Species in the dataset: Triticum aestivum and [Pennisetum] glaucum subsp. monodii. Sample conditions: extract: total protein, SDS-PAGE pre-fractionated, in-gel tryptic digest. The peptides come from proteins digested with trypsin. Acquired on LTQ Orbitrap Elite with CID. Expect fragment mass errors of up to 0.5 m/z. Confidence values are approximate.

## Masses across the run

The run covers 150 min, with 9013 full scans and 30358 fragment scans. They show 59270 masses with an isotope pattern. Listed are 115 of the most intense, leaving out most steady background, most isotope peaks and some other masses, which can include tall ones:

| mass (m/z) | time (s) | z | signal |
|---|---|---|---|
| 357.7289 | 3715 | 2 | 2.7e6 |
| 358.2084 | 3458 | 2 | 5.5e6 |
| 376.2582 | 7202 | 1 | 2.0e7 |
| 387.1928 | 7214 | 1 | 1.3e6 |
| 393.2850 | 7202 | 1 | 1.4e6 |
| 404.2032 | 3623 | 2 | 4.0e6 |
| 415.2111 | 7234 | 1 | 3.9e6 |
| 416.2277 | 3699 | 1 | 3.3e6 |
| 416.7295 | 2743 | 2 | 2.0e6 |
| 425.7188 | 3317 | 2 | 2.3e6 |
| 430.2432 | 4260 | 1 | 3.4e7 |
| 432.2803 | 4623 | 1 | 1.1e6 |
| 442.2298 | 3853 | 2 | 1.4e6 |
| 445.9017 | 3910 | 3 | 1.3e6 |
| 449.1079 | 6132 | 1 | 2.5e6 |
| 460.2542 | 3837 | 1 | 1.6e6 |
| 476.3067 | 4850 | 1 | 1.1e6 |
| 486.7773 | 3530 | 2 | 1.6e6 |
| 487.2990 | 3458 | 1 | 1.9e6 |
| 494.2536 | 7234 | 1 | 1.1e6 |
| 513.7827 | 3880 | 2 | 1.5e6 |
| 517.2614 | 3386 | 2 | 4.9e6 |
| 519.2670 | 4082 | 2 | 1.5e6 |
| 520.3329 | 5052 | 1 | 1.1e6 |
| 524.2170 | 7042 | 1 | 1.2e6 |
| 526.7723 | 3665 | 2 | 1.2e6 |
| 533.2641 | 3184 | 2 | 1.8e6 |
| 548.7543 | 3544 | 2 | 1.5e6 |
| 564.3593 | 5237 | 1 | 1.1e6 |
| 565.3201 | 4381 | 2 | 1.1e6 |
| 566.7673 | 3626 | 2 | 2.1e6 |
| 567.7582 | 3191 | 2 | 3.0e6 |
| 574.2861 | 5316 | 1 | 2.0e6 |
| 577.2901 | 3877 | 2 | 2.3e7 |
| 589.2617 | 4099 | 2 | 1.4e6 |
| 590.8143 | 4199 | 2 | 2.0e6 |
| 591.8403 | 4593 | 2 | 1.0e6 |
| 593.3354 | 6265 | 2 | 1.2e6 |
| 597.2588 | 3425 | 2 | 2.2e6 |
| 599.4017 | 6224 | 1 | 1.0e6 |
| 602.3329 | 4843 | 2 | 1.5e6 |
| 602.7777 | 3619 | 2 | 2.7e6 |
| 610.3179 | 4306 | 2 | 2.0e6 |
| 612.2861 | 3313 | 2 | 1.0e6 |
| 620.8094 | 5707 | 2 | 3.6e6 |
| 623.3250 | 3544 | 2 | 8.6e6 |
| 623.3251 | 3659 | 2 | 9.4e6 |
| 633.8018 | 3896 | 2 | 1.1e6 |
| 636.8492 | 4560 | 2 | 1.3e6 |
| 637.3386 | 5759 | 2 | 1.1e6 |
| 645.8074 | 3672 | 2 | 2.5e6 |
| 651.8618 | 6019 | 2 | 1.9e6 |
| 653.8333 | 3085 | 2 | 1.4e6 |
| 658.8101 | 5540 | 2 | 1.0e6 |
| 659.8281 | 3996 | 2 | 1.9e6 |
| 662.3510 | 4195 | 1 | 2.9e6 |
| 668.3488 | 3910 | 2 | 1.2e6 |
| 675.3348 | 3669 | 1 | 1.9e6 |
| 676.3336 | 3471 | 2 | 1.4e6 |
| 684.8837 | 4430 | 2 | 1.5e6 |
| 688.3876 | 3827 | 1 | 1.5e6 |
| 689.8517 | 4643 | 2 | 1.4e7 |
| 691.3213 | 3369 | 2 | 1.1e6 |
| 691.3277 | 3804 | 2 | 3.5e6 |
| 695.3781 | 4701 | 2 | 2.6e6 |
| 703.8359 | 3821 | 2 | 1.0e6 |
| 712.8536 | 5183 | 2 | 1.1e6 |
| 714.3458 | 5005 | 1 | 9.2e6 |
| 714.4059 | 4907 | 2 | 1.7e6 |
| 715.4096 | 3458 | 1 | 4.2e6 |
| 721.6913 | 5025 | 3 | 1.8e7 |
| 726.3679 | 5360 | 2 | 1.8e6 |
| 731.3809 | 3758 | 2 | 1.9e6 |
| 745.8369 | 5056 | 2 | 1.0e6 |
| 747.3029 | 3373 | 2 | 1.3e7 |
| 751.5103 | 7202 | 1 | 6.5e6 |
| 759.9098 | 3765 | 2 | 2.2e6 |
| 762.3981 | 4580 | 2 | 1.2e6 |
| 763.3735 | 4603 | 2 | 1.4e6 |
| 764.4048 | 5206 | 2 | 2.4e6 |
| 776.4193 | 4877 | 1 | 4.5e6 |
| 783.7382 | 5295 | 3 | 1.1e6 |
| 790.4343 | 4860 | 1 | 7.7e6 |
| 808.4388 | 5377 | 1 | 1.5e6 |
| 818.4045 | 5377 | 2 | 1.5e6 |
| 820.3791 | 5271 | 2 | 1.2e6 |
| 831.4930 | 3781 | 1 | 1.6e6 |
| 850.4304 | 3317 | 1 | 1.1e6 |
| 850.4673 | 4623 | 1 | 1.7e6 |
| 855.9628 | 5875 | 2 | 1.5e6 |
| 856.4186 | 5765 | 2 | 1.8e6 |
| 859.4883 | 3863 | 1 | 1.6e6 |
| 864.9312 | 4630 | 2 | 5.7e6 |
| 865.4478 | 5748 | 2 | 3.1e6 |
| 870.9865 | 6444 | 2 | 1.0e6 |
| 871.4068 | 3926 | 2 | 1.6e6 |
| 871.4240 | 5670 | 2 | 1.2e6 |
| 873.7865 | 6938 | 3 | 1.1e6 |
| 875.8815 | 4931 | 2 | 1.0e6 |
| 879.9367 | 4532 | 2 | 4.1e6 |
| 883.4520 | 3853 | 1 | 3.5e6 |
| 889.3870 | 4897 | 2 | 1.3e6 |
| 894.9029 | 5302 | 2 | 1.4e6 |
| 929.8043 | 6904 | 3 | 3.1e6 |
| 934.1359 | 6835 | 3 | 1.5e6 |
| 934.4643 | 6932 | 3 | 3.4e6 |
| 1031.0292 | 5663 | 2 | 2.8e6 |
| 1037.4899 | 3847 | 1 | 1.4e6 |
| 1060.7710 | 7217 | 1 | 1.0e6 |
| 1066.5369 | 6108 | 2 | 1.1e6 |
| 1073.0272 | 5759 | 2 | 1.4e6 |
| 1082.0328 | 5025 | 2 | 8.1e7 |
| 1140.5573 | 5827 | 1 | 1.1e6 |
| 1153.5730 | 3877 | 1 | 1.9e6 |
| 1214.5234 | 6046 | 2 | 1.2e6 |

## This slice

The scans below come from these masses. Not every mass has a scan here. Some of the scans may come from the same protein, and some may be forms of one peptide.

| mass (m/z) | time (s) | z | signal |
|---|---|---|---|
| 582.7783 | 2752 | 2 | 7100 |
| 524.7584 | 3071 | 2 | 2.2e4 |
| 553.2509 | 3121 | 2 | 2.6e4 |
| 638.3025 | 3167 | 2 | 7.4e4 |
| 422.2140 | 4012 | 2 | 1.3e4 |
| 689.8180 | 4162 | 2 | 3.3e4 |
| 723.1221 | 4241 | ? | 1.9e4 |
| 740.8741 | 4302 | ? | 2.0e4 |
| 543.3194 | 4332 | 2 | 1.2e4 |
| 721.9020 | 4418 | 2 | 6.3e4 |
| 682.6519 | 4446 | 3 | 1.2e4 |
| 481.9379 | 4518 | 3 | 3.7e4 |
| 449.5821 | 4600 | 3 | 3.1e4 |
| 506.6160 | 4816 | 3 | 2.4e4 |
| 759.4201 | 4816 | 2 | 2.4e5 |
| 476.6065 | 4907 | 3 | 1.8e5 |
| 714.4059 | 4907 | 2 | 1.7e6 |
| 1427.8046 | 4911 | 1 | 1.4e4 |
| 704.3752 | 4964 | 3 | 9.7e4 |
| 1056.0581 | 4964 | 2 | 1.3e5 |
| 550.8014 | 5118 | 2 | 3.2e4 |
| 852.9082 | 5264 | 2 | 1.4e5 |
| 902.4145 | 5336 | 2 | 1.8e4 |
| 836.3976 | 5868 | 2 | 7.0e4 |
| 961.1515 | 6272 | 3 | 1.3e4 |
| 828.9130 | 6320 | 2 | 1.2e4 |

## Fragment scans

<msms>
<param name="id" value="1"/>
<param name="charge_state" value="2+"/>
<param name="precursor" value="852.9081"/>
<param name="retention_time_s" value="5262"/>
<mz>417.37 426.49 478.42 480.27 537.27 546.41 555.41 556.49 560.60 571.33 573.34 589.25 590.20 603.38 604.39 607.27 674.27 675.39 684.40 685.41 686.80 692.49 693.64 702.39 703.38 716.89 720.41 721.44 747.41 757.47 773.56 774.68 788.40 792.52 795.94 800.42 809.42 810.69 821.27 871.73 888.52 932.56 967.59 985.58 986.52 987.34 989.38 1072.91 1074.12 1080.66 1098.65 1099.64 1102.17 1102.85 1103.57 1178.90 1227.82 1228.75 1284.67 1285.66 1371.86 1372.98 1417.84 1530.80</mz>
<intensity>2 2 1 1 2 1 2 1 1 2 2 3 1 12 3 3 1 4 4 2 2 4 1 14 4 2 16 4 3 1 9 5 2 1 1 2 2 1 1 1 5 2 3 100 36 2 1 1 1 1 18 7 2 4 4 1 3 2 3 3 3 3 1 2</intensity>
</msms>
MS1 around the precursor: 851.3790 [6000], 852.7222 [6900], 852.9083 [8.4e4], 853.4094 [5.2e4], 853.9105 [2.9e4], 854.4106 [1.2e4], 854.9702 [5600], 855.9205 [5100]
Likeliest peptide: GFESGELPDGLGEELR (0.99)
Ions assigned:
m/z 417.37: y3
m/z 546.41: y4
m/z 589.25: b6-H2O
m/z 590.20: b6-H2O 13C
m/z 603.38: y5
m/z 604.39: y5 13C
m/z 607.27: b6
m/z 692.49: a7
m/z 702.39: b7-H2O
m/z 720.41: b7
m/z 721.44: b7 13C
m/z 773.56: y7
m/z 774.68: y7 13C
m/z 888.52: y8
m/z 967.59: y9-H2O
m/z 985.58: y9
m/z 986.52: y9 13C
m/z 1098.65: y10
m/z 1099.64: y10 13C
m/z 1227.82: y11
m/z 1228.75: y11 13C
m/z 1284.67: y12
m/z 1285.66: y12 13C
m/z 1371.86: y13
m/z 1372.98: y13 13C
m/z 1530.80: b15

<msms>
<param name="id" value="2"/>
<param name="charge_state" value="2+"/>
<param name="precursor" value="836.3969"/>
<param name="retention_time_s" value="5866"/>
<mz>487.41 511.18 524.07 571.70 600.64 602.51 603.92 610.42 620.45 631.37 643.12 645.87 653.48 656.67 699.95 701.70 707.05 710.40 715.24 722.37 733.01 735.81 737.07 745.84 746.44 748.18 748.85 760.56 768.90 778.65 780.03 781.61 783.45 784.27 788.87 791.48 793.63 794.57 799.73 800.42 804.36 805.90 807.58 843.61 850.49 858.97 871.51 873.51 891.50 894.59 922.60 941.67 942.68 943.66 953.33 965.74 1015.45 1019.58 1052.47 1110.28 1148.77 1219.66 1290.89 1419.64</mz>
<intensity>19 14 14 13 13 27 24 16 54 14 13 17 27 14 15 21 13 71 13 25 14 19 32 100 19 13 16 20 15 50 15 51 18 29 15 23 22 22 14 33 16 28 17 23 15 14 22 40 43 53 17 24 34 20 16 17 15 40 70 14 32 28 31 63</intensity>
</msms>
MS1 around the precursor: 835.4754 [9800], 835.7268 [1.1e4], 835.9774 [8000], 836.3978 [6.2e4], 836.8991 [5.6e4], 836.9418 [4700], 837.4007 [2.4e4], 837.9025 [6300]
Likeliest peptide: FQSSAVSALQEAAEAY (0.99)
Ions assigned:
m/z 602.51: b6-H2O
m/z 620.45: b6
m/z 653.48: y6
m/z 760.56: b8-H2O
m/z 778.65: b8
m/z 781.61: y7
m/z 873.51: b9-H2O
m/z 891.50: b9
m/z 894.59: y8
m/z 965.74: y9
m/z 1019.58: b10
m/z 1052.47: y10
m/z 1148.77: b11
m/z 1219.66: b12
m/z 1290.89: b13
m/z 1419.64: b14

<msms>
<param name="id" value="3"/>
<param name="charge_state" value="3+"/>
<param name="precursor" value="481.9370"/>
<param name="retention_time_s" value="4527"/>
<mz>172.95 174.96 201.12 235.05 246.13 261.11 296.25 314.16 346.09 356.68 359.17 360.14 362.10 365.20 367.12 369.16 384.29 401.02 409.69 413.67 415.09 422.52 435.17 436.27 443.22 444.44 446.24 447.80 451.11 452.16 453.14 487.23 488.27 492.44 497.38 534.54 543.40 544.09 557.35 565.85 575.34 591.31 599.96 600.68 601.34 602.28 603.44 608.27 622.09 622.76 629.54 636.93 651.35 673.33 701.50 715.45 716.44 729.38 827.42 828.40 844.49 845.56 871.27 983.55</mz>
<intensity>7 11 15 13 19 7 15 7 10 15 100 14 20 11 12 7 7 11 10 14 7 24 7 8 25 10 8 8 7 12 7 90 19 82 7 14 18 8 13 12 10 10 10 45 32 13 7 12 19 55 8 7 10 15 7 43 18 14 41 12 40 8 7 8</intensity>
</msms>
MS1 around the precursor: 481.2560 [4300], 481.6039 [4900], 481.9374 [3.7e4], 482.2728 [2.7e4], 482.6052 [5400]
Likeliest peptide: VTIM[Oxidation]PK[Carbamyl]DIQLAR (0.90)
Ions assigned:
m/z 174.96: y1
m/z 201.12: b2
m/z 246.13: y2
m/z 296.25: b3-H2O or y7 3+
m/z 314.16: b3
m/z 359.17: y3
m/z 360.14: y3 13C
m/z 365.20: b6 2+
m/z 413.67: b7-H2O 2+
m/z 443.22: b4-H2O or y11-H2O 3+
m/z 487.23: y4
m/z 488.27: y4 13C
m/z 492.44: y8 2+
m/z 543.40: b9 2+
m/z 565.85: y9 2+
m/z 599.96: b10 2+
m/z 600.68: y5
m/z 622.76: y10 2+
m/z 673.33: y11 2+
m/z 715.45: y6
m/z 716.44: y6 13C
m/z 729.38: b6
m/z 844.49: b7
m/z 845.56: b7 13C
m/z 983.55: y8

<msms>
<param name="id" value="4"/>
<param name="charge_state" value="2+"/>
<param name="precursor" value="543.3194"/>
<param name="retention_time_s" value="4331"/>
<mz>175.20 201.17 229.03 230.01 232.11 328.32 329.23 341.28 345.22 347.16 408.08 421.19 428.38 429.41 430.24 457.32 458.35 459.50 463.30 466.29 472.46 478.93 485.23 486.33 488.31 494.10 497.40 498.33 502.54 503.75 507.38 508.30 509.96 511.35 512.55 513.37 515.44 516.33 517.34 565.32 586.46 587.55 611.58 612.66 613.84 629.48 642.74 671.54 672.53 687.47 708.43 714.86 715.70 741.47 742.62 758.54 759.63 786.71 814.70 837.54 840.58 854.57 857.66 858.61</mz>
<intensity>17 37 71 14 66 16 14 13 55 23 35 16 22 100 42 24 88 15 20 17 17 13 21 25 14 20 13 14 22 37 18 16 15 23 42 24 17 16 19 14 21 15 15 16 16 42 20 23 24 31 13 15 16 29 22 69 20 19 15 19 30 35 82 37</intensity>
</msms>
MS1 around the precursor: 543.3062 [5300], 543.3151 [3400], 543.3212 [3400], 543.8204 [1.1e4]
Likeliest peptide: VEVEK[Carbamyl]IIGR (0.90)
Ions assigned:
m/z 175.20: y1
m/z 201.17: a2
m/z 229.03: b2
m/z 232.11: y2
m/z 328.32: b3
m/z 345.22: y3
m/z 429.41: y7 2+
m/z 457.32: b4
m/z 458.35: y4
m/z 459.50: y4 13C
m/z 629.48: y5
m/z 741.47: b6
m/z 758.54: y6
m/z 759.63: y6 13C
m/z 837.54: b7-NH3
m/z 840.58: y7-NH3
m/z 854.57: b7
m/z 857.66: y7
m/z 858.61: y7 13C

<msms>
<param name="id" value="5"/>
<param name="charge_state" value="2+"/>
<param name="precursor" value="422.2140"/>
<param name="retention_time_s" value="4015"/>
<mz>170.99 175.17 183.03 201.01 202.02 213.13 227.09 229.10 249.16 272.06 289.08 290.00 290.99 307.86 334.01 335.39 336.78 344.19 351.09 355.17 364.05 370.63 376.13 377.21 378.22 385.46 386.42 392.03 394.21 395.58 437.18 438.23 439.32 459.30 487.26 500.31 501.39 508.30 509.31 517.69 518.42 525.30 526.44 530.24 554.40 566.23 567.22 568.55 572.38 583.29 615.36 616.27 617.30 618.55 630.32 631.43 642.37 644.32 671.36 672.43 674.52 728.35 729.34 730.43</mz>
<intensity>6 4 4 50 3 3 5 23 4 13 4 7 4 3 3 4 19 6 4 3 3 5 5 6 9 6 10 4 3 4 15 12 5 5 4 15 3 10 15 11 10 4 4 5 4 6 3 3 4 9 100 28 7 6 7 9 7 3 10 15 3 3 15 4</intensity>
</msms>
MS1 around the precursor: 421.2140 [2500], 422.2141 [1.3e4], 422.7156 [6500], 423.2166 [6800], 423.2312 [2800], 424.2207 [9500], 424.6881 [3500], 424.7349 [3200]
Likeliest peptide: DIDDLPR (0.98)
Ions assigned:
m/z 175.17: y1
m/z 201.01: a2
m/z 229.10: b2
m/z 272.06: y2
m/z 344.19: b3
m/z 459.30: b4
m/z 500.31: y4
m/z 501.39: y4 13C
m/z 572.38: b5
m/z 615.36: y5
m/z 616.27: y5 13C
m/z 728.35: y6

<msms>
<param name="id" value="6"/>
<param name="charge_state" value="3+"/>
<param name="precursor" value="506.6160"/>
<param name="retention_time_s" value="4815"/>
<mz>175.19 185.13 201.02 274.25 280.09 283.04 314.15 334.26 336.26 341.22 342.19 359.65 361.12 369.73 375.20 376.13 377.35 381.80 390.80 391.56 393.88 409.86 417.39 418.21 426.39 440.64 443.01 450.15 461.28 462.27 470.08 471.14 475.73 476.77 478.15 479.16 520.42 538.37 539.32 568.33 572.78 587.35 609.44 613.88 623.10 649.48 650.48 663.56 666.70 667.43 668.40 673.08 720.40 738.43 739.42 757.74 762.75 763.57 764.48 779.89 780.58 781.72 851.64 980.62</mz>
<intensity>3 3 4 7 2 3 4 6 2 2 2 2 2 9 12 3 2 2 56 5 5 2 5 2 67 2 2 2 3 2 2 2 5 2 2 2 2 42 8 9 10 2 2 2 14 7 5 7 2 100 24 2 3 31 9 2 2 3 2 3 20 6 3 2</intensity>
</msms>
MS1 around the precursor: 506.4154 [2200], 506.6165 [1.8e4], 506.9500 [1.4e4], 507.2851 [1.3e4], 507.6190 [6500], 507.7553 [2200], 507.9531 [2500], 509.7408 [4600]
Likeliest peptide: K[Carbamyl]VAPEVIAEYTVR (0.70); or [Carbamyl]-KVAPEVIAEYTVR (0.20)
Same sequence; the site is what is uncertain.
Ions assigned for the first candidate:
m/z 175.19: y1
m/z 274.25: y2
m/z 342.19: b3
m/z 369.73: y6 2+
m/z 375.20: y3
m/z 376.13: y3 13C
m/z 381.80: b7-H2O 2+
m/z 390.80: b7 2+
m/z 426.39: y7 2+ or b8 2+
m/z 475.73: y8 2+
m/z 538.37: y4
m/z 539.32: y4 13C
m/z 568.33: b5
m/z 572.78: b10 2+
m/z 623.10: b11 2+
m/z 667.43: y5 or b6
m/z 720.40: y6-H2O
m/z 738.43: y6
m/z 739.42: y6 13C
m/z 780.58: b7
m/z 781.72: b7 13C
m/z 980.62: b9

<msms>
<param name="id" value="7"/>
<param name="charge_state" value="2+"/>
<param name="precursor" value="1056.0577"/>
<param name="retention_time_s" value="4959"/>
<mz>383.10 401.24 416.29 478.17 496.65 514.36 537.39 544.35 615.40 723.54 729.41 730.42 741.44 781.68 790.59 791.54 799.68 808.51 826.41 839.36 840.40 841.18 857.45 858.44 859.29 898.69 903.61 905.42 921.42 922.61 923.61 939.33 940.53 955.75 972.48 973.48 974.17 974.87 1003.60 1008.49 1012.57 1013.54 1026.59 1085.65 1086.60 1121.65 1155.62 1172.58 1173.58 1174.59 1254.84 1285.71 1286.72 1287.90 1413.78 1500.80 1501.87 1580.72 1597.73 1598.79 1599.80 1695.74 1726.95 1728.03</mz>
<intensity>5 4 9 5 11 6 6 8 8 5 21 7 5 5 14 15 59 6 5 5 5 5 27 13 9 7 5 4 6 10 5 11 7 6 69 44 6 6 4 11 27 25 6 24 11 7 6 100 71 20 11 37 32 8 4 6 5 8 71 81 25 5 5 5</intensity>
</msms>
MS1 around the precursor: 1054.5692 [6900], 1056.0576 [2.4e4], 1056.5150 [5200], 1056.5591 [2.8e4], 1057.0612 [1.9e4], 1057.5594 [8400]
Likeliest peptide: IGLTEPSQLSIDQNAQGLAR (0.99)
Ions assigned:
m/z 416.29: y4
m/z 514.36: b5
m/z 544.35: y5
m/z 615.40: y6
m/z 729.41: y7
m/z 730.42: y7 13C
m/z 790.59: y15-H2O 2+
m/z 799.68: y15 2+
m/z 808.51: b8-H2O
m/z 826.41: b8
m/z 839.36: y8-H2O
m/z 840.40: y8-NH3
m/z 857.45: y8
m/z 858.44: y8 13C
m/z 905.42: y17-H2O 2+
m/z 921.42: b9-H2O
m/z 922.61: b9-NH3
m/z 923.61: b9-NH3 13C
m/z 939.33: b9
m/z 972.48: y9
m/z 973.48: y9 13C
m/z 1008.49: b10-H2O
m/z 1026.59: b10
m/z 1085.65: y10
m/z 1086.60: y10 13C
m/z 1121.65: b11-H2O
m/z 1155.62: y11-NH3
m/z 1172.58: y11
m/z 1173.58: y11 13C
m/z 1254.84: b12
m/z 1285.71: y12
m/z 1286.72: y12 13C
m/z 1413.78: y13
m/z 1500.80: y14
m/z 1501.87: y14 13C
m/z 1580.72: y15-NH3
m/z 1597.73: y15
m/z 1598.79: y15 13C
m/z 1695.74: b16
m/z 1726.95: y16
m/z 1728.03: y16 13C

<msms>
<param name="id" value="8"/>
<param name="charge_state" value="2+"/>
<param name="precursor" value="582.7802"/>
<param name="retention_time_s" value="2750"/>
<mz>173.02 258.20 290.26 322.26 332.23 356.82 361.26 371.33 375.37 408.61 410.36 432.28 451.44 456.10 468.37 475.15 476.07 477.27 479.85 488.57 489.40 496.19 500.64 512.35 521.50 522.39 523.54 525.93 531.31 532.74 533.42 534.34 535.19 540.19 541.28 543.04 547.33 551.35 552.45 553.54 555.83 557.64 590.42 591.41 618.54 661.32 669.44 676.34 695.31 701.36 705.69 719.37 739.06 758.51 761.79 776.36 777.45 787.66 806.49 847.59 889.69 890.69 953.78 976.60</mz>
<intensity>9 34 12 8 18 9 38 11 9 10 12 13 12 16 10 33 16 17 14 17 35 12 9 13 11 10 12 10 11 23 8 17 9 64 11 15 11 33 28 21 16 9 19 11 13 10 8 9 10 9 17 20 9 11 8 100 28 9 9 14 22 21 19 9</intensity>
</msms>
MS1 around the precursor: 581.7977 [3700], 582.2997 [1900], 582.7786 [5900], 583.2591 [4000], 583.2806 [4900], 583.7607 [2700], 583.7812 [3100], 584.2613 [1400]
Likeliest peptide: STSLGETQADR (0.98)
Ions assigned:
m/z 258.20: b3-H2O
m/z 290.26: y2
m/z 361.26: y3
m/z 371.33: b4-H2O
m/z 489.40: y4
m/z 590.42: y5
m/z 676.34: b7
m/z 719.37: y6
m/z 776.36: y7
m/z 777.45: y7 13C
m/z 889.69: y8
m/z 976.60: y9

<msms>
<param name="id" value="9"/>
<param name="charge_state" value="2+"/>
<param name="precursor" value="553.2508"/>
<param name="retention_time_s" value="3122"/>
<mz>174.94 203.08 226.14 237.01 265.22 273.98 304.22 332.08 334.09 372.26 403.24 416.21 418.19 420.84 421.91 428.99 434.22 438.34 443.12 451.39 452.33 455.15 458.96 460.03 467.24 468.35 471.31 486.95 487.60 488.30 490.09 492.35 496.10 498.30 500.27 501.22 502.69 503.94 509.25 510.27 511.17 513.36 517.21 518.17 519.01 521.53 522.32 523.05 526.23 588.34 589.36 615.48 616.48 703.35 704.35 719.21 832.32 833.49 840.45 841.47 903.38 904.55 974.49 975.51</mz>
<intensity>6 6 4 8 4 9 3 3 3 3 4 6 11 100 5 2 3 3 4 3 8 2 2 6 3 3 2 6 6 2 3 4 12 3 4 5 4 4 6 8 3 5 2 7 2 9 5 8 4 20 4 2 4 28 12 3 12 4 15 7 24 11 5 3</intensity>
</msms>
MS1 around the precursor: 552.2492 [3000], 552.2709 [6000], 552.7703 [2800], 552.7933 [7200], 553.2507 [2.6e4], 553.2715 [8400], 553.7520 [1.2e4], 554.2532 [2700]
Likeliest peptide: MAAEDGINER (0.99)
Ions assigned:
m/z 203.08: b2
m/z 273.98: b3
m/z 304.22: y2
m/z 403.24: b4
m/z 418.19: y3
m/z 518.17: b5
m/z 519.01: b5 13C
m/z 588.34: y5
m/z 589.36: y5 13C
m/z 703.35: y6
m/z 704.35: y6 13C
m/z 832.32: y7
m/z 833.49: y7 13C
m/z 903.38: y8
m/z 904.55: y8 13C
m/z 974.49: y9
m/z 975.51: y9 13C

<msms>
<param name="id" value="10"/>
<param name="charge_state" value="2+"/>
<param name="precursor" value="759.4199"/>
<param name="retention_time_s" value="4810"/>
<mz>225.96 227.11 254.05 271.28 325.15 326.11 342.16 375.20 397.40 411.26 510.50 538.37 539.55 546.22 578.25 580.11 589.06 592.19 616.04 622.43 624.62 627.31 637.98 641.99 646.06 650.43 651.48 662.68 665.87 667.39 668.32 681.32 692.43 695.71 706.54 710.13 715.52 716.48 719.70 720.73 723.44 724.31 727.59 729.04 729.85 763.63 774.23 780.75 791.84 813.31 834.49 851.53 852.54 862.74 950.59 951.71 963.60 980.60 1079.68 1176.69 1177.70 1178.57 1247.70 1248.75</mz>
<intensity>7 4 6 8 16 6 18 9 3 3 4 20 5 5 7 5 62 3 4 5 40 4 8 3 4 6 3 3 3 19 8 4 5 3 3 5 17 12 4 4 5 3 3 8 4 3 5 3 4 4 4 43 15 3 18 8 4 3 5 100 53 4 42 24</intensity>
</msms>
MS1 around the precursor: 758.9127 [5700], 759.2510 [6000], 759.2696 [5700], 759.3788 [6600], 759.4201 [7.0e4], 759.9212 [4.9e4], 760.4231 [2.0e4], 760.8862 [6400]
Likeliest peptide: K[Carbamyl]VAPEVIAEYTVR (0.50); or [Carbamyl]-KVAPEVIAEYTVR (0.40)
Same sequence; the site is what is uncertain.
Ions assigned for the first candidate:
m/z 271.28: b2
m/z 325.15: b3-NH3
m/z 342.16: b3
m/z 375.20: y3
m/z 411.26: a4
m/z 538.37: y4
m/z 539.55: y4 13C
m/z 589.06: y10 2+
m/z 624.62: y11 2+
m/z 667.39: y5 or b6
m/z 851.53: y7
m/z 852.54: y7 13C
m/z 950.59: y8
m/z 951.71: y8 13C
m/z 963.60: b9-NH3
m/z 980.60: b9
m/z 1079.68: y9
m/z 1176.69: y10
m/z 1177.70: y10 13C
m/z 1247.70: y11
m/z 1248.75: y11 13C

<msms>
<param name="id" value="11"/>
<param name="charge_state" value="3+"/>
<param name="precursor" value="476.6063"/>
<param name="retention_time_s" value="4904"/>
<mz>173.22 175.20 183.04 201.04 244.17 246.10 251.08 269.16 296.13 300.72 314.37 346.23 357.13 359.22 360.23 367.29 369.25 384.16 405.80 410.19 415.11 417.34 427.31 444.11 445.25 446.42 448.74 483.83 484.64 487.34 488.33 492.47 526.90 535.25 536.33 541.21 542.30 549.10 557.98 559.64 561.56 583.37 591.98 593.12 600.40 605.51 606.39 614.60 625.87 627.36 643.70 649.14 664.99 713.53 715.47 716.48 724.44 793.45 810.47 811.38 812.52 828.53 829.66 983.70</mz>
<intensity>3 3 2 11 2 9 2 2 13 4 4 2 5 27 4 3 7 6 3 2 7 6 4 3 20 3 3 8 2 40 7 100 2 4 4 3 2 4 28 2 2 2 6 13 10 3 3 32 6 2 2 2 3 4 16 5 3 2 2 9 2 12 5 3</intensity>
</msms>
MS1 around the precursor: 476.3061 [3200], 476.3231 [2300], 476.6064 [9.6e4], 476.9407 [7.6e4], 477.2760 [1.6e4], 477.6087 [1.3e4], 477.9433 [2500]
Against scan 3, the neutral mass is about 15.99 Da lighter. The peaks in common include scan 3's y1, y2, y3, y4, y5, y6, y8 and y8 2+. Moved by the same mass, divided by the ion's charge: scan 3's b6 to 713.53, b6 2+ to 357.13, b7 to 828.53, b9 2+ to 535.25, b10 2+ to 591.98.
Likeliest peptide: VTIMPK[Carbamyl]DIQLAR (0.90)
Ions assigned:
m/z 173.22: a2
m/z 175.20: y1
m/z 201.04: b2
m/z 244.17: y4 2+
m/z 246.10: y2
m/z 296.13: b3-H2O or y7 3+
m/z 300.72: y5 2+
m/z 357.13: b6 2+
m/z 359.22: y3
m/z 360.23: y3 13C
m/z 427.31: b4-H2O
m/z 445.25: b4
m/z 446.42: b4 13C
m/z 487.34: y4
m/z 488.33: y4 13C
m/z 492.47: y8 2+
m/z 535.25: b9 2+
m/z 557.98: y9 2+
m/z 591.98: b10 2+
m/z 600.40: y5
m/z 614.60: y10 2+
m/z 664.99: y11 2+
m/z 713.53: b6
m/z 715.47: y6
m/z 716.48: y6 13C
m/z 811.38: b7-NH3
m/z 812.52: b7-NH3 13C
m/z 828.53: b7
m/z 829.66: b7 13C
m/z 983.70: y8

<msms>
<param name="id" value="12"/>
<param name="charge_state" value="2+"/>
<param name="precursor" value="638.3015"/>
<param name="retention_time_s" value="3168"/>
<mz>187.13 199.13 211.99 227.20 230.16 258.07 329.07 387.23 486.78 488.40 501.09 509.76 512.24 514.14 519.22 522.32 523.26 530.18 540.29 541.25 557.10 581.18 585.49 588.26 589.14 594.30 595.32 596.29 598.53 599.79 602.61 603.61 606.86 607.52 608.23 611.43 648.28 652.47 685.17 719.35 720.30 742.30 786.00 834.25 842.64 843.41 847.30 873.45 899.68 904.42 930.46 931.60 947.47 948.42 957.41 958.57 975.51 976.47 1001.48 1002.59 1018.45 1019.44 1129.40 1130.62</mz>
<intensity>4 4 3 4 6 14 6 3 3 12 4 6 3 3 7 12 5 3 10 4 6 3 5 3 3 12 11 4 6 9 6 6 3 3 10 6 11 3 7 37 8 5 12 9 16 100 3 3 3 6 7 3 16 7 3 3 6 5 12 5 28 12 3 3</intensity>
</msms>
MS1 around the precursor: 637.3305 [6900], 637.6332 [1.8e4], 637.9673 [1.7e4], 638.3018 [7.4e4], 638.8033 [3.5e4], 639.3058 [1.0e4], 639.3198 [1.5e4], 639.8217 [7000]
Likeliest peptide: AWAGK[Carbamyl]AENEEK (0.90)
Ions assigned:
m/z 230.16: a2
m/z 258.07: b2
m/z 329.07: b3
m/z 387.23: y3-H2O
m/z 509.76: y9 2+
m/z 519.22: y4
m/z 540.29: b5-NH3
m/z 541.25: b5-NH3 13C
m/z 648.28: y5
m/z 719.35: y6
m/z 720.30: y6 13C
m/z 843.41: a8
m/z 873.45: y7-NH3
m/z 930.46: y8-NH3
m/z 931.60: y8-NH3 13C
m/z 947.47: y8
m/z 948.42: y8 13C
m/z 1001.48: y9-NH3
m/z 1002.59: y9-NH3 13C
m/z 1018.45: y9
m/z 1019.44: y9 13C
m/z 1129.40: b10

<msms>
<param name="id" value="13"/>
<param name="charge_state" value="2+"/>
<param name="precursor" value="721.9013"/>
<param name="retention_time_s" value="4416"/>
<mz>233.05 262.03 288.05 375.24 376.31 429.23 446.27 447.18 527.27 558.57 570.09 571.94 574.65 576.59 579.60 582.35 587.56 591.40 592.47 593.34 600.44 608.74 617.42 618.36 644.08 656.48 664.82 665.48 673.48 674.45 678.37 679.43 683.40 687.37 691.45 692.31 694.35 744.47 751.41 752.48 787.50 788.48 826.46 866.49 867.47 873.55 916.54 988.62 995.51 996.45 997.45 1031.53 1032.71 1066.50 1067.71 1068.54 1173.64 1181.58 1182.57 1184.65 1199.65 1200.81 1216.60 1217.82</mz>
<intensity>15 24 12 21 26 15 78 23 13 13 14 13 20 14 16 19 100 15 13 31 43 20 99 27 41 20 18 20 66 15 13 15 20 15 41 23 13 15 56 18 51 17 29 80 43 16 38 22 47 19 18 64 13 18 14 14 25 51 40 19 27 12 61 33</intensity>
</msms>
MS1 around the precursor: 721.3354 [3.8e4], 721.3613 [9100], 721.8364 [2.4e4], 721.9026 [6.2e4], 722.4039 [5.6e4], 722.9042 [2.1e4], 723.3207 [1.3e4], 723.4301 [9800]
Likeliest peptide: IIGQDEAVK[Carbamyl]AISR (0.90)
Ions assigned:
m/z 262.03: y2
m/z 375.24: y3
m/z 429.23: y4-NH3
m/z 446.27: y4
m/z 447.18: y4 13C
m/z 527.27: b5
m/z 617.42: y5
m/z 618.36: y5 13C
m/z 665.48: y12 2+
m/z 787.50: y7
m/z 788.48: y7 13C
m/z 826.46: b8
m/z 916.54: y8
m/z 1031.53: y9
m/z 1032.71: y9 13C
m/z 1181.58: b11
m/z 1182.57: b11 13C
m/z 1216.60: y11

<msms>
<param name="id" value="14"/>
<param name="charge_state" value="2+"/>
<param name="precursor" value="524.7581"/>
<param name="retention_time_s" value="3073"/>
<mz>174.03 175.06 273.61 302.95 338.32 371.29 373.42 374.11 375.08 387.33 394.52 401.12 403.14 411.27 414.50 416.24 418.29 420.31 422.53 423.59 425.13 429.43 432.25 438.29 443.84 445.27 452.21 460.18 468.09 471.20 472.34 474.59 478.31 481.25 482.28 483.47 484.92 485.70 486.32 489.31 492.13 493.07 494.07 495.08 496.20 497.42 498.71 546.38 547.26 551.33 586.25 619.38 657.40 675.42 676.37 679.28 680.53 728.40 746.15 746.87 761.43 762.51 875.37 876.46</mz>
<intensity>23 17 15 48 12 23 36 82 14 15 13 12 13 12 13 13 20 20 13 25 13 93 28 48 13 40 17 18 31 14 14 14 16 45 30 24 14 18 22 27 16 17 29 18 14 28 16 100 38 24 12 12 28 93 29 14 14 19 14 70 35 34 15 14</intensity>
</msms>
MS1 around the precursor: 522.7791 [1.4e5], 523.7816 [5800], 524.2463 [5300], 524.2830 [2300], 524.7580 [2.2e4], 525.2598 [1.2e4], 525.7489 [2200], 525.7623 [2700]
Likeliest peptide: [Acetyl]-MEAETAAKR (0.99)
Ions assigned:
m/z 174.03: b1
m/z 302.95: b2 or y2
m/z 338.32: y6 2+
m/z 374.11: b3 or y3
m/z 438.29: y8 2+
m/z 445.27: y4
m/z 546.38: y5
m/z 547.26: y5 13C
m/z 586.25: b5-H2O
m/z 675.42: y6
m/z 676.37: y6 13C
m/z 728.40: y7-H2O or b7-H2O
m/z 746.15: b7 or y7
m/z 875.37: y8

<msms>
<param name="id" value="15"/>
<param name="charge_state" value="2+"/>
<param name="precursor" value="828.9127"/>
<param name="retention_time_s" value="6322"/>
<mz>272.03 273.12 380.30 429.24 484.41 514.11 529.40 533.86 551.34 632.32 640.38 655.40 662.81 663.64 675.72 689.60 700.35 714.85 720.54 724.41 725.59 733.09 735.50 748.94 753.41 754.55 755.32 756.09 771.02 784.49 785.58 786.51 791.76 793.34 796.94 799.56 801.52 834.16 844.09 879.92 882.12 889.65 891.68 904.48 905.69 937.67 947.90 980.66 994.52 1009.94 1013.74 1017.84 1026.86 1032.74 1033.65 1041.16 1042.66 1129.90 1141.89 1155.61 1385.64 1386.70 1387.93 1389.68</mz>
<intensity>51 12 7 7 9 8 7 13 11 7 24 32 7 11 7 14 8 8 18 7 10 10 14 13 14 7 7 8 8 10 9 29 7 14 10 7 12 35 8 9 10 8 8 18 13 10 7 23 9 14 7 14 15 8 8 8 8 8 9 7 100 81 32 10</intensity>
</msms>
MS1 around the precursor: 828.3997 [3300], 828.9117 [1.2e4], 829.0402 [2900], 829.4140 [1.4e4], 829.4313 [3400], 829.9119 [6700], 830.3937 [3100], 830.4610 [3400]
Likeliest peptide: [Gln->pyro-Glu]-QFFPHLALGFEDPR (0.99)
Ions assigned:
m/z 272.03: y2
m/z 640.38: b5
m/z 720.54: y6
m/z 735.50: b6-H2O
m/z 753.41: b6
m/z 754.55: b6 13C
m/z 904.48: y8
m/z 937.67: b8
m/z 994.52: b9
m/z 1017.84: y9
m/z 1141.89: b10
m/z 1385.64: b12
m/z 1386.70: b12 13C

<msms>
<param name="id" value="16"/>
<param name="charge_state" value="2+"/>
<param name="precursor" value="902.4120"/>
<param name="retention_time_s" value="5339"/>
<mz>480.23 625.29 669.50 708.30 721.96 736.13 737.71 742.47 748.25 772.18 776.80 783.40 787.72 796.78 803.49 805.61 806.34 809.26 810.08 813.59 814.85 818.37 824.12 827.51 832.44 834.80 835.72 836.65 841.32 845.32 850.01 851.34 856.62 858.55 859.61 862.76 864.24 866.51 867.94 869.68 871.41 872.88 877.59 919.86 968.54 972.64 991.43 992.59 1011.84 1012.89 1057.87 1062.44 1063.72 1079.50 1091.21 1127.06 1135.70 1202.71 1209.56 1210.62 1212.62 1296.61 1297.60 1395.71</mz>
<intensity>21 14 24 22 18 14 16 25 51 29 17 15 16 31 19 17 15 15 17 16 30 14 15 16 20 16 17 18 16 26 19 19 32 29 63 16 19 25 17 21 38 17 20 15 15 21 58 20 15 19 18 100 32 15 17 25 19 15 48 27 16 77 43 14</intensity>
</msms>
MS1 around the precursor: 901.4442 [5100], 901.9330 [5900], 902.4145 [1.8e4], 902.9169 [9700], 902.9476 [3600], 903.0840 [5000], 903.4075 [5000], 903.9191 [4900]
Likeliest peptide: GFGFVSFANEADADSAAK (0.99)
Ions assigned:
m/z 480.23: a5
m/z 742.47: b7
m/z 748.25: y8
m/z 991.43: y10
m/z 992.59: y10 13C
m/z 1062.44: y11
m/z 1209.56: y12
m/z 1210.62: y12 13C
m/z 1296.61: y13
m/z 1297.60: y13 13C
m/z 1395.71: y14

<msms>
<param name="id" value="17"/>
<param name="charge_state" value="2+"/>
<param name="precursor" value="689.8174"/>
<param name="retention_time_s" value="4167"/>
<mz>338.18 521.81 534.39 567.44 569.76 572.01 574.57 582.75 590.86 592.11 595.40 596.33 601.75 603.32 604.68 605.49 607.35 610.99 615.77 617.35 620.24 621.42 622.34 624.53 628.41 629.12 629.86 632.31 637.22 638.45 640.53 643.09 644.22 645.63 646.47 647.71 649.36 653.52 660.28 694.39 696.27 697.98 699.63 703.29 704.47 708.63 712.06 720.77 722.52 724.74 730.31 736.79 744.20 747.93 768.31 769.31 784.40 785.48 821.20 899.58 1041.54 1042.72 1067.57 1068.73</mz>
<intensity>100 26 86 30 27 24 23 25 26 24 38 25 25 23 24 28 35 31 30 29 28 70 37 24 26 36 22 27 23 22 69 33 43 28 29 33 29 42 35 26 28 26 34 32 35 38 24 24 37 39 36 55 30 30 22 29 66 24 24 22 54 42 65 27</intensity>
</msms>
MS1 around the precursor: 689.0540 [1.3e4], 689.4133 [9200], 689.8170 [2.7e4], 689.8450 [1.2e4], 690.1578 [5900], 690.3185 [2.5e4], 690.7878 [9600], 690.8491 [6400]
Likeliest peptide: VPDPADYPADYR (0.99)
Ions assigned:
m/z 338.18: y2
m/z 534.39: y9 2+
m/z 595.40: b6
m/z 603.32: y5-H2O
m/z 621.42: y5
m/z 622.34: y5 13C
m/z 640.53: y11 2+
m/z 784.40: y6
m/z 785.48: y6 13C
m/z 899.58: y7
m/z 1041.54: b10
m/z 1042.72: b10 13C
m/z 1067.57: y9
m/z 1068.73: y9 13C

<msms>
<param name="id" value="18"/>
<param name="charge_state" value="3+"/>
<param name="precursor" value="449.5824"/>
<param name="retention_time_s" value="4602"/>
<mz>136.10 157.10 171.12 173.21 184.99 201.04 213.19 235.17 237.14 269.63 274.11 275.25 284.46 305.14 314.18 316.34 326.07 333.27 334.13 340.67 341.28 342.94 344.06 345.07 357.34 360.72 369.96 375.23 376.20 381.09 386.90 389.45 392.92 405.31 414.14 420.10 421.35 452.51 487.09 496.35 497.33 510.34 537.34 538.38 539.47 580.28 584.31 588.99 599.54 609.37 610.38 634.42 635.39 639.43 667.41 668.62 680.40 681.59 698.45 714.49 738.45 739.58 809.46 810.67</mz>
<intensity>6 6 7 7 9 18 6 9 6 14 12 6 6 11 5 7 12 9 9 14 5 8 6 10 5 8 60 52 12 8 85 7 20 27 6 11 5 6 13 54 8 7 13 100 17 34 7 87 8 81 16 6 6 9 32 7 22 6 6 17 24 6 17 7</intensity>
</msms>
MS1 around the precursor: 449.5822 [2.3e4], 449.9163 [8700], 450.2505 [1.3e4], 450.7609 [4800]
Likeliest peptide: VAPEVIAEYTVR (0.99)
Ions assigned:
m/z 136.10: imm(Y)
m/z 157.10: y1-H2O
m/z 171.12: b2
m/z 269.63: y4 2+
m/z 274.11: y2
m/z 305.14: b6 2+
m/z 340.67: b7 2+
m/z 357.34: y3-H2O
m/z 369.96: y6 2+
m/z 375.23: y3
m/z 376.20: y3 13C
m/z 405.31: b8 2+
m/z 487.09: b9 2+
m/z 496.35: b5
m/z 497.33: b5 13C
m/z 537.34: b10 2+
m/z 538.38: y4
m/z 539.47: y4 13C
m/z 588.99: y10 2+
m/z 609.37: b6
m/z 610.38: b6 13C
m/z 667.41: y5
m/z 680.40: b7
m/z 681.59: b7 13C
m/z 738.45: y6
m/z 739.58: y6 13C
m/z 809.46: b8

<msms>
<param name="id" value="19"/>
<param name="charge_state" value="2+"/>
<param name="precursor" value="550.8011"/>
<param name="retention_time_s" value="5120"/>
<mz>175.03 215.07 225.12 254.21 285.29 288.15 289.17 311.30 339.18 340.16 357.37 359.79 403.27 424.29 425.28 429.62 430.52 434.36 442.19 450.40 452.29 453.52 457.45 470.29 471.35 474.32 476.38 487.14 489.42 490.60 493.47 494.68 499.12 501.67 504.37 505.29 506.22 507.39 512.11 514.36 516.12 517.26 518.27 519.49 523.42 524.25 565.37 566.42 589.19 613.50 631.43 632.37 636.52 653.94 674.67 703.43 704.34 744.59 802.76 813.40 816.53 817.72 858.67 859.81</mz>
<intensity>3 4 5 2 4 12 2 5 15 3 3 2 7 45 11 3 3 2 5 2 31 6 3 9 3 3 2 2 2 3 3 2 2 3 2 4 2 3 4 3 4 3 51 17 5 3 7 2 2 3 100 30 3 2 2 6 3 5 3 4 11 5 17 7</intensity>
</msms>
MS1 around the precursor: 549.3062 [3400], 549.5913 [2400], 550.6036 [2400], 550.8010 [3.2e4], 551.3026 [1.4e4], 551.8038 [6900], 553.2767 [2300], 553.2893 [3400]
Likeliest peptide: ELGGIIDDLR (0.99)
Ions assigned:
m/z 175.03: y1
m/z 225.12: b2-H2O
m/z 288.15: y2
m/z 339.18: b4-H2O
m/z 403.27: y3
m/z 452.29: b5-H2O
m/z 470.29: b5
m/z 471.35: b5 13C
m/z 518.27: y4
m/z 565.37: b6-H2O
m/z 566.42: b6-H2O 13C
m/z 631.43: y5
m/z 632.37: y5 13C
m/z 744.59: y6
m/z 813.40: b8
m/z 858.67: y8
m/z 859.81: y8 13C

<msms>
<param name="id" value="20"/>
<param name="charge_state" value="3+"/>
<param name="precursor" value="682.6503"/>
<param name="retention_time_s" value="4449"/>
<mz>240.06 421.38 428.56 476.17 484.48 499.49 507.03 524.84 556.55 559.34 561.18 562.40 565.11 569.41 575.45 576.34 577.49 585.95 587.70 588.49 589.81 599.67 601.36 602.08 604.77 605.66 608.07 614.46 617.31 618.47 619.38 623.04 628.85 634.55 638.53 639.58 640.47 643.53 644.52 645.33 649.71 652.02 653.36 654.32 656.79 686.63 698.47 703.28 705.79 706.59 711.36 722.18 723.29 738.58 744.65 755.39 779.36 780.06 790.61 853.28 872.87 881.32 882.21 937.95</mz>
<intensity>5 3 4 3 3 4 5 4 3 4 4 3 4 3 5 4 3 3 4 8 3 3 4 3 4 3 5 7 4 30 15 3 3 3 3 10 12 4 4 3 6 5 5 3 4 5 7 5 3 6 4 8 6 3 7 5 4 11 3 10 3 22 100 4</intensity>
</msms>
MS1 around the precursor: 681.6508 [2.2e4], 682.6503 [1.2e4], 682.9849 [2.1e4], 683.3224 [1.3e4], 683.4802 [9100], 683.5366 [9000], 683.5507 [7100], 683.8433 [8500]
Likeliest peptide: K[Carbamyl]IGFDLDSDEKDTSYNR (0.85)
Ions assigned:
m/z 640.47: y5
m/z 755.39: y6
m/z 853.28: y14 2+
m/z 881.32: y15 2+

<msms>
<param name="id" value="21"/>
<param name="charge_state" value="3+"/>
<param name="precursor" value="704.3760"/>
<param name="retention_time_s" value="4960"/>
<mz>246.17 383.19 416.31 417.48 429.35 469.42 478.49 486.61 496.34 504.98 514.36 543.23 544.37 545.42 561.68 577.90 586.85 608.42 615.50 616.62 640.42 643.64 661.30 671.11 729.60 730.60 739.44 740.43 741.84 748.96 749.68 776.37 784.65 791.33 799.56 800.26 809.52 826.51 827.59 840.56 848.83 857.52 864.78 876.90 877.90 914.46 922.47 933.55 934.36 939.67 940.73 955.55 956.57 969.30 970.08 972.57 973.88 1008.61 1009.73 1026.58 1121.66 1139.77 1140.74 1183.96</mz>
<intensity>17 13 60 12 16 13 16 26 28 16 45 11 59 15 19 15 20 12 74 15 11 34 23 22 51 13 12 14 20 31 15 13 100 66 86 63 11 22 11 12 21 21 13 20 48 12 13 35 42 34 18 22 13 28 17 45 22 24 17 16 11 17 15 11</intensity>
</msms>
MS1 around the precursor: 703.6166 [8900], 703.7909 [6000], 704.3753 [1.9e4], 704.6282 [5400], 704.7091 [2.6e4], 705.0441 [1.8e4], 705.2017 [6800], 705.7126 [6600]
The same neutral mass as scan 7, in a different charge state and at about the same time. Recurring here: scan 7's b10, y4, y5, y6, y7, y8, y9 and y15 2+.
Likeliest peptide: IGLTEPSQLSIDQNAQGLAR (0.99)
Ions assigned:
m/z 246.17: y2
m/z 416.31: y4
m/z 417.48: y4 13C
m/z 429.35: y8 2+
m/z 496.34: b5-H2O
m/z 504.98: b10-H2O 2+
m/z 514.36: b5
m/z 543.23: y10 2+
m/z 544.37: y5
m/z 545.42: y5 13C
m/z 586.85: y11 2+
m/z 615.50: y6
m/z 616.62: y6 13C
m/z 643.64: y12 2+
m/z 729.60: y7
m/z 730.60: y7 13C
m/z 748.96: b14 2+
m/z 784.65: b15 2+
m/z 799.56: y15 2+
m/z 809.52: b8-NH3
m/z 826.51: b8
m/z 827.59: b8 13C
m/z 848.83: b16 2+
m/z 857.52: y8
m/z 914.46: y17 2+
m/z 933.55: b18 2+
m/z 939.67: b9
m/z 940.73: b9 13C
m/z 955.55: y9-NH3
m/z 956.57: y9-NH3 13C
m/z 969.30: b19 2+
m/z 972.57: y9
m/z 1008.61: b10-H2O
m/z 1009.73: b10-H2O 13C
m/z 1026.58: b10
m/z 1121.66: b11-H2O
m/z 1139.77: b11

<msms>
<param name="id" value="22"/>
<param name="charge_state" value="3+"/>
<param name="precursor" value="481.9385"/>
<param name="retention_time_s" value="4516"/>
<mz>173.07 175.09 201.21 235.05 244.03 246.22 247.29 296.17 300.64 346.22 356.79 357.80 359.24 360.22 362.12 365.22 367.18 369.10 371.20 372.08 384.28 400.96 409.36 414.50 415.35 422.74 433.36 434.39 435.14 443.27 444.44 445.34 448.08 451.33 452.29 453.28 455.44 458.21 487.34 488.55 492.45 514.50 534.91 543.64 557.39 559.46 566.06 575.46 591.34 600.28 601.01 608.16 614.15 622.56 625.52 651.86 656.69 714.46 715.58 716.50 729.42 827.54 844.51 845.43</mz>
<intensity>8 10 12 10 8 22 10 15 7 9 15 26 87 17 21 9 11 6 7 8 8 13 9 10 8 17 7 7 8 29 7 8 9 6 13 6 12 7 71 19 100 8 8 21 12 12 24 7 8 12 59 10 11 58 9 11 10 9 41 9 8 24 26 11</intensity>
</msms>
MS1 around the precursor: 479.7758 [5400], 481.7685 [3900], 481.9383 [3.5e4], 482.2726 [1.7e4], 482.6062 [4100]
Same precursor as scan 3 and at about the same time. Recurring here: that scan's y1, y2, y3, y4, y6, y8 2+, y9 2+ and y10 2+.
Likeliest peptide: VTIM[Oxidation]PK[Carbamyl]DIQLAR (0.90)
Ions assigned:
m/z 175.09: y1
m/z 201.21: b2
m/z 246.22: y2
m/z 359.24: y3
m/z 360.22: y3 13C
m/z 365.22: b6 2+
m/z 422.74: b7 2+
m/z 433.36: a4
m/z 487.34: y4
m/z 492.45: y8 2+
m/z 543.64: b9 2+
m/z 566.06: y9 2+
m/z 622.56: y10 2+
m/z 715.58: y6
m/z 716.50: y6 13C
m/z 729.42: b6
m/z 844.51: b7
m/z 845.43: b7 13C

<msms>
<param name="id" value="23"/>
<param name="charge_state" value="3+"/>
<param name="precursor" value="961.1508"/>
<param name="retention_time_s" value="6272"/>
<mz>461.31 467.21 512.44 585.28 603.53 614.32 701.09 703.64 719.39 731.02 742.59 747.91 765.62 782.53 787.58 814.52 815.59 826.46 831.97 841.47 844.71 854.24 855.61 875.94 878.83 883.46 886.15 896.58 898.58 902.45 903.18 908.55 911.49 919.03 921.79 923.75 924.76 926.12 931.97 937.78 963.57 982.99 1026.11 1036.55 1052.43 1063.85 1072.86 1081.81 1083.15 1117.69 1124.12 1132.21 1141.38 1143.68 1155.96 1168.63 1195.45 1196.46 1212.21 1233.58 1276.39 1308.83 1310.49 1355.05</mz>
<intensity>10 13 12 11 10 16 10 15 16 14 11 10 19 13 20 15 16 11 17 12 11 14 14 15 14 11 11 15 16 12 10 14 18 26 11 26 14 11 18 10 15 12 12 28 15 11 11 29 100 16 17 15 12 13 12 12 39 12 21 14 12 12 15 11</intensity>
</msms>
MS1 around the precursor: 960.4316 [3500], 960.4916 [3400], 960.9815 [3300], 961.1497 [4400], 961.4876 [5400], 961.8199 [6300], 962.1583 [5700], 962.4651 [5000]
Likeliest peptide: INEAYGAPGYEPVVLIDQPLQFYER (0.90)
Ions assigned:
m/z 467.21: y3
m/z 614.32: y4
m/z 719.39: b7
m/z 731.02: b14 2+
m/z 742.59: y5
m/z 787.58: b15 2+
m/z 855.61: y6
m/z 923.75: y15 2+
m/z 1036.55: b10
m/z 1117.69: y19 2+
m/z 1195.45: y9
m/z 1196.46: y9 13C
m/z 1308.83: y10

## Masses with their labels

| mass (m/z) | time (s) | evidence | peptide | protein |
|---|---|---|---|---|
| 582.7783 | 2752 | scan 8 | STSLGETQADR | TaGTb |
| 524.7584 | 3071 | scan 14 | [Acetyl]-MEAETAAKR | spermidine synthase (A0A1D6C087) |
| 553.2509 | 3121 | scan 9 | MAAEDGINER | TaGTb |
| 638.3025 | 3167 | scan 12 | AWAGK[Carbamyl]AENEEK | FBA13 |
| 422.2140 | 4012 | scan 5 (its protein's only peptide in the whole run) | DIDDLPR | 4-coumarate--CoA ligase (A0A9R1G7I3) (rests on one peptide) |
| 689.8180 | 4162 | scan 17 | VPDPADYPADYR | TaGTb |
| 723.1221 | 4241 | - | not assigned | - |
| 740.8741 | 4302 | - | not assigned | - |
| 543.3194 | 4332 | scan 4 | VEVEK[Carbamyl]IIGR | Clp R domain-containing protein (A0A7H4LI10) |
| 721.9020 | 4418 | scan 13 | IIGQDEAVK[Carbamyl]AISR | Clp R domain-containing protein (A0A7H4LI10) |
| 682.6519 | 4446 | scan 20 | K[Carbamyl]IGFDLDSDEKDTSYNR | Clp R domain-containing protein (A0A7H4LI10) |
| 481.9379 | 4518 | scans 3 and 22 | VTIM[Oxidation]PK[Carbamyl]DIQLAR | Histone H3.2 (P68428) |
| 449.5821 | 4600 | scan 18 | VAPEVIAEYTVR | FBA13 |
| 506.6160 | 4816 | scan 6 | K[Carbamyl]VAPEVIAEYTVR (site uncertain) | FBA13 |
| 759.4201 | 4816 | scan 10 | K[Carbamyl]VAPEVIAEYTVR (site uncertain) | FBA13 |
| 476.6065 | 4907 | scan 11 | VTIMPK[Carbamyl]DIQLAR | Histone H3.2 (P68428) |
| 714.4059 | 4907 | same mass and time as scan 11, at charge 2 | VTIMPK[Carbamyl]DIQLAR | Histone H3.2 (P68428) |
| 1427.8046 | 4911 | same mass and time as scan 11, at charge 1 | VTIMPK[Carbamyl]DIQLAR | Histone H3.2 (P68428) |
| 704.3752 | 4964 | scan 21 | IGLTEPSQLSIDQNAQGLAR | FBA13 |
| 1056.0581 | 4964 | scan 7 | IGLTEPSQLSIDQNAQGLAR | FBA13 |
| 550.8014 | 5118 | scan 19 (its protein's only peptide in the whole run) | ELGGIIDDLR | Membrane lipoprotein (A0A9R1MMK4) (rests on one peptide) |
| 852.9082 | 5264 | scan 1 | GFESGELPDGLGEELR | TaGTb |
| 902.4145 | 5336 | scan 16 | GFGFVSFANEADADSAAK | RRM domain-containing protein (A0A3B6EN15) |
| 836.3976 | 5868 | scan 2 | FQSSAVSALQEAAEAY | Histone H3.2 (P68428) |
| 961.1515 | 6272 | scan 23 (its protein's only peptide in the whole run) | INEAYGAPGYEPVVLIDQPLQFYER | alpha,alpha-trehalose-phosphate synthase (UDP-forming) (A0A3B6HNR2) (rests on one peptide) |
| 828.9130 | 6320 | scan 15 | [Gln->pyro-Glu]-QFFPHLALGFEDPR | spermidine synthase (A0A1D6C087) |

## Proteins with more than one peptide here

- Scans 1, 8, 9 and 17: 4 peptides of Glycosyltransferase (TaGTb, A0A9R1M2J9, Triticum aestivum). These scans cover residues 46-57, 246-256, 311-326 and 430-439 of its 456 residues.
- Scans 2, 3, 11 and 22: 2 peptides of Histone H3.2 (P68428, Triticum aestivum). These scans cover residues 85-100 and 118-129 of its 136 residues.
- Scans 4, 13 and 20: 3 peptides of Clp R domain-containing protein (CAMPLR22A2D_LOCUS2859, A0A7H4LI10, Triticum aestivum). These scans cover residues 146-154, 603-615 and 764-780 of its 917 residues.
- Scans 6, 7, 10, 12, 18 and 21: 4 peptides of Fructose-bisphosphate aldolase (FBA13, W5D0E3, Triticum aestivum). These scans cover residues 149-168, 237-249 and 307-317 of its 358 residues.
- Scans 14 and 15: 2 peptides of spermidine synthase (LOC123152095, A0A1D6C087, Triticum aestivum). These scans cover residues 1-9 and 150-163 of its 324 residues.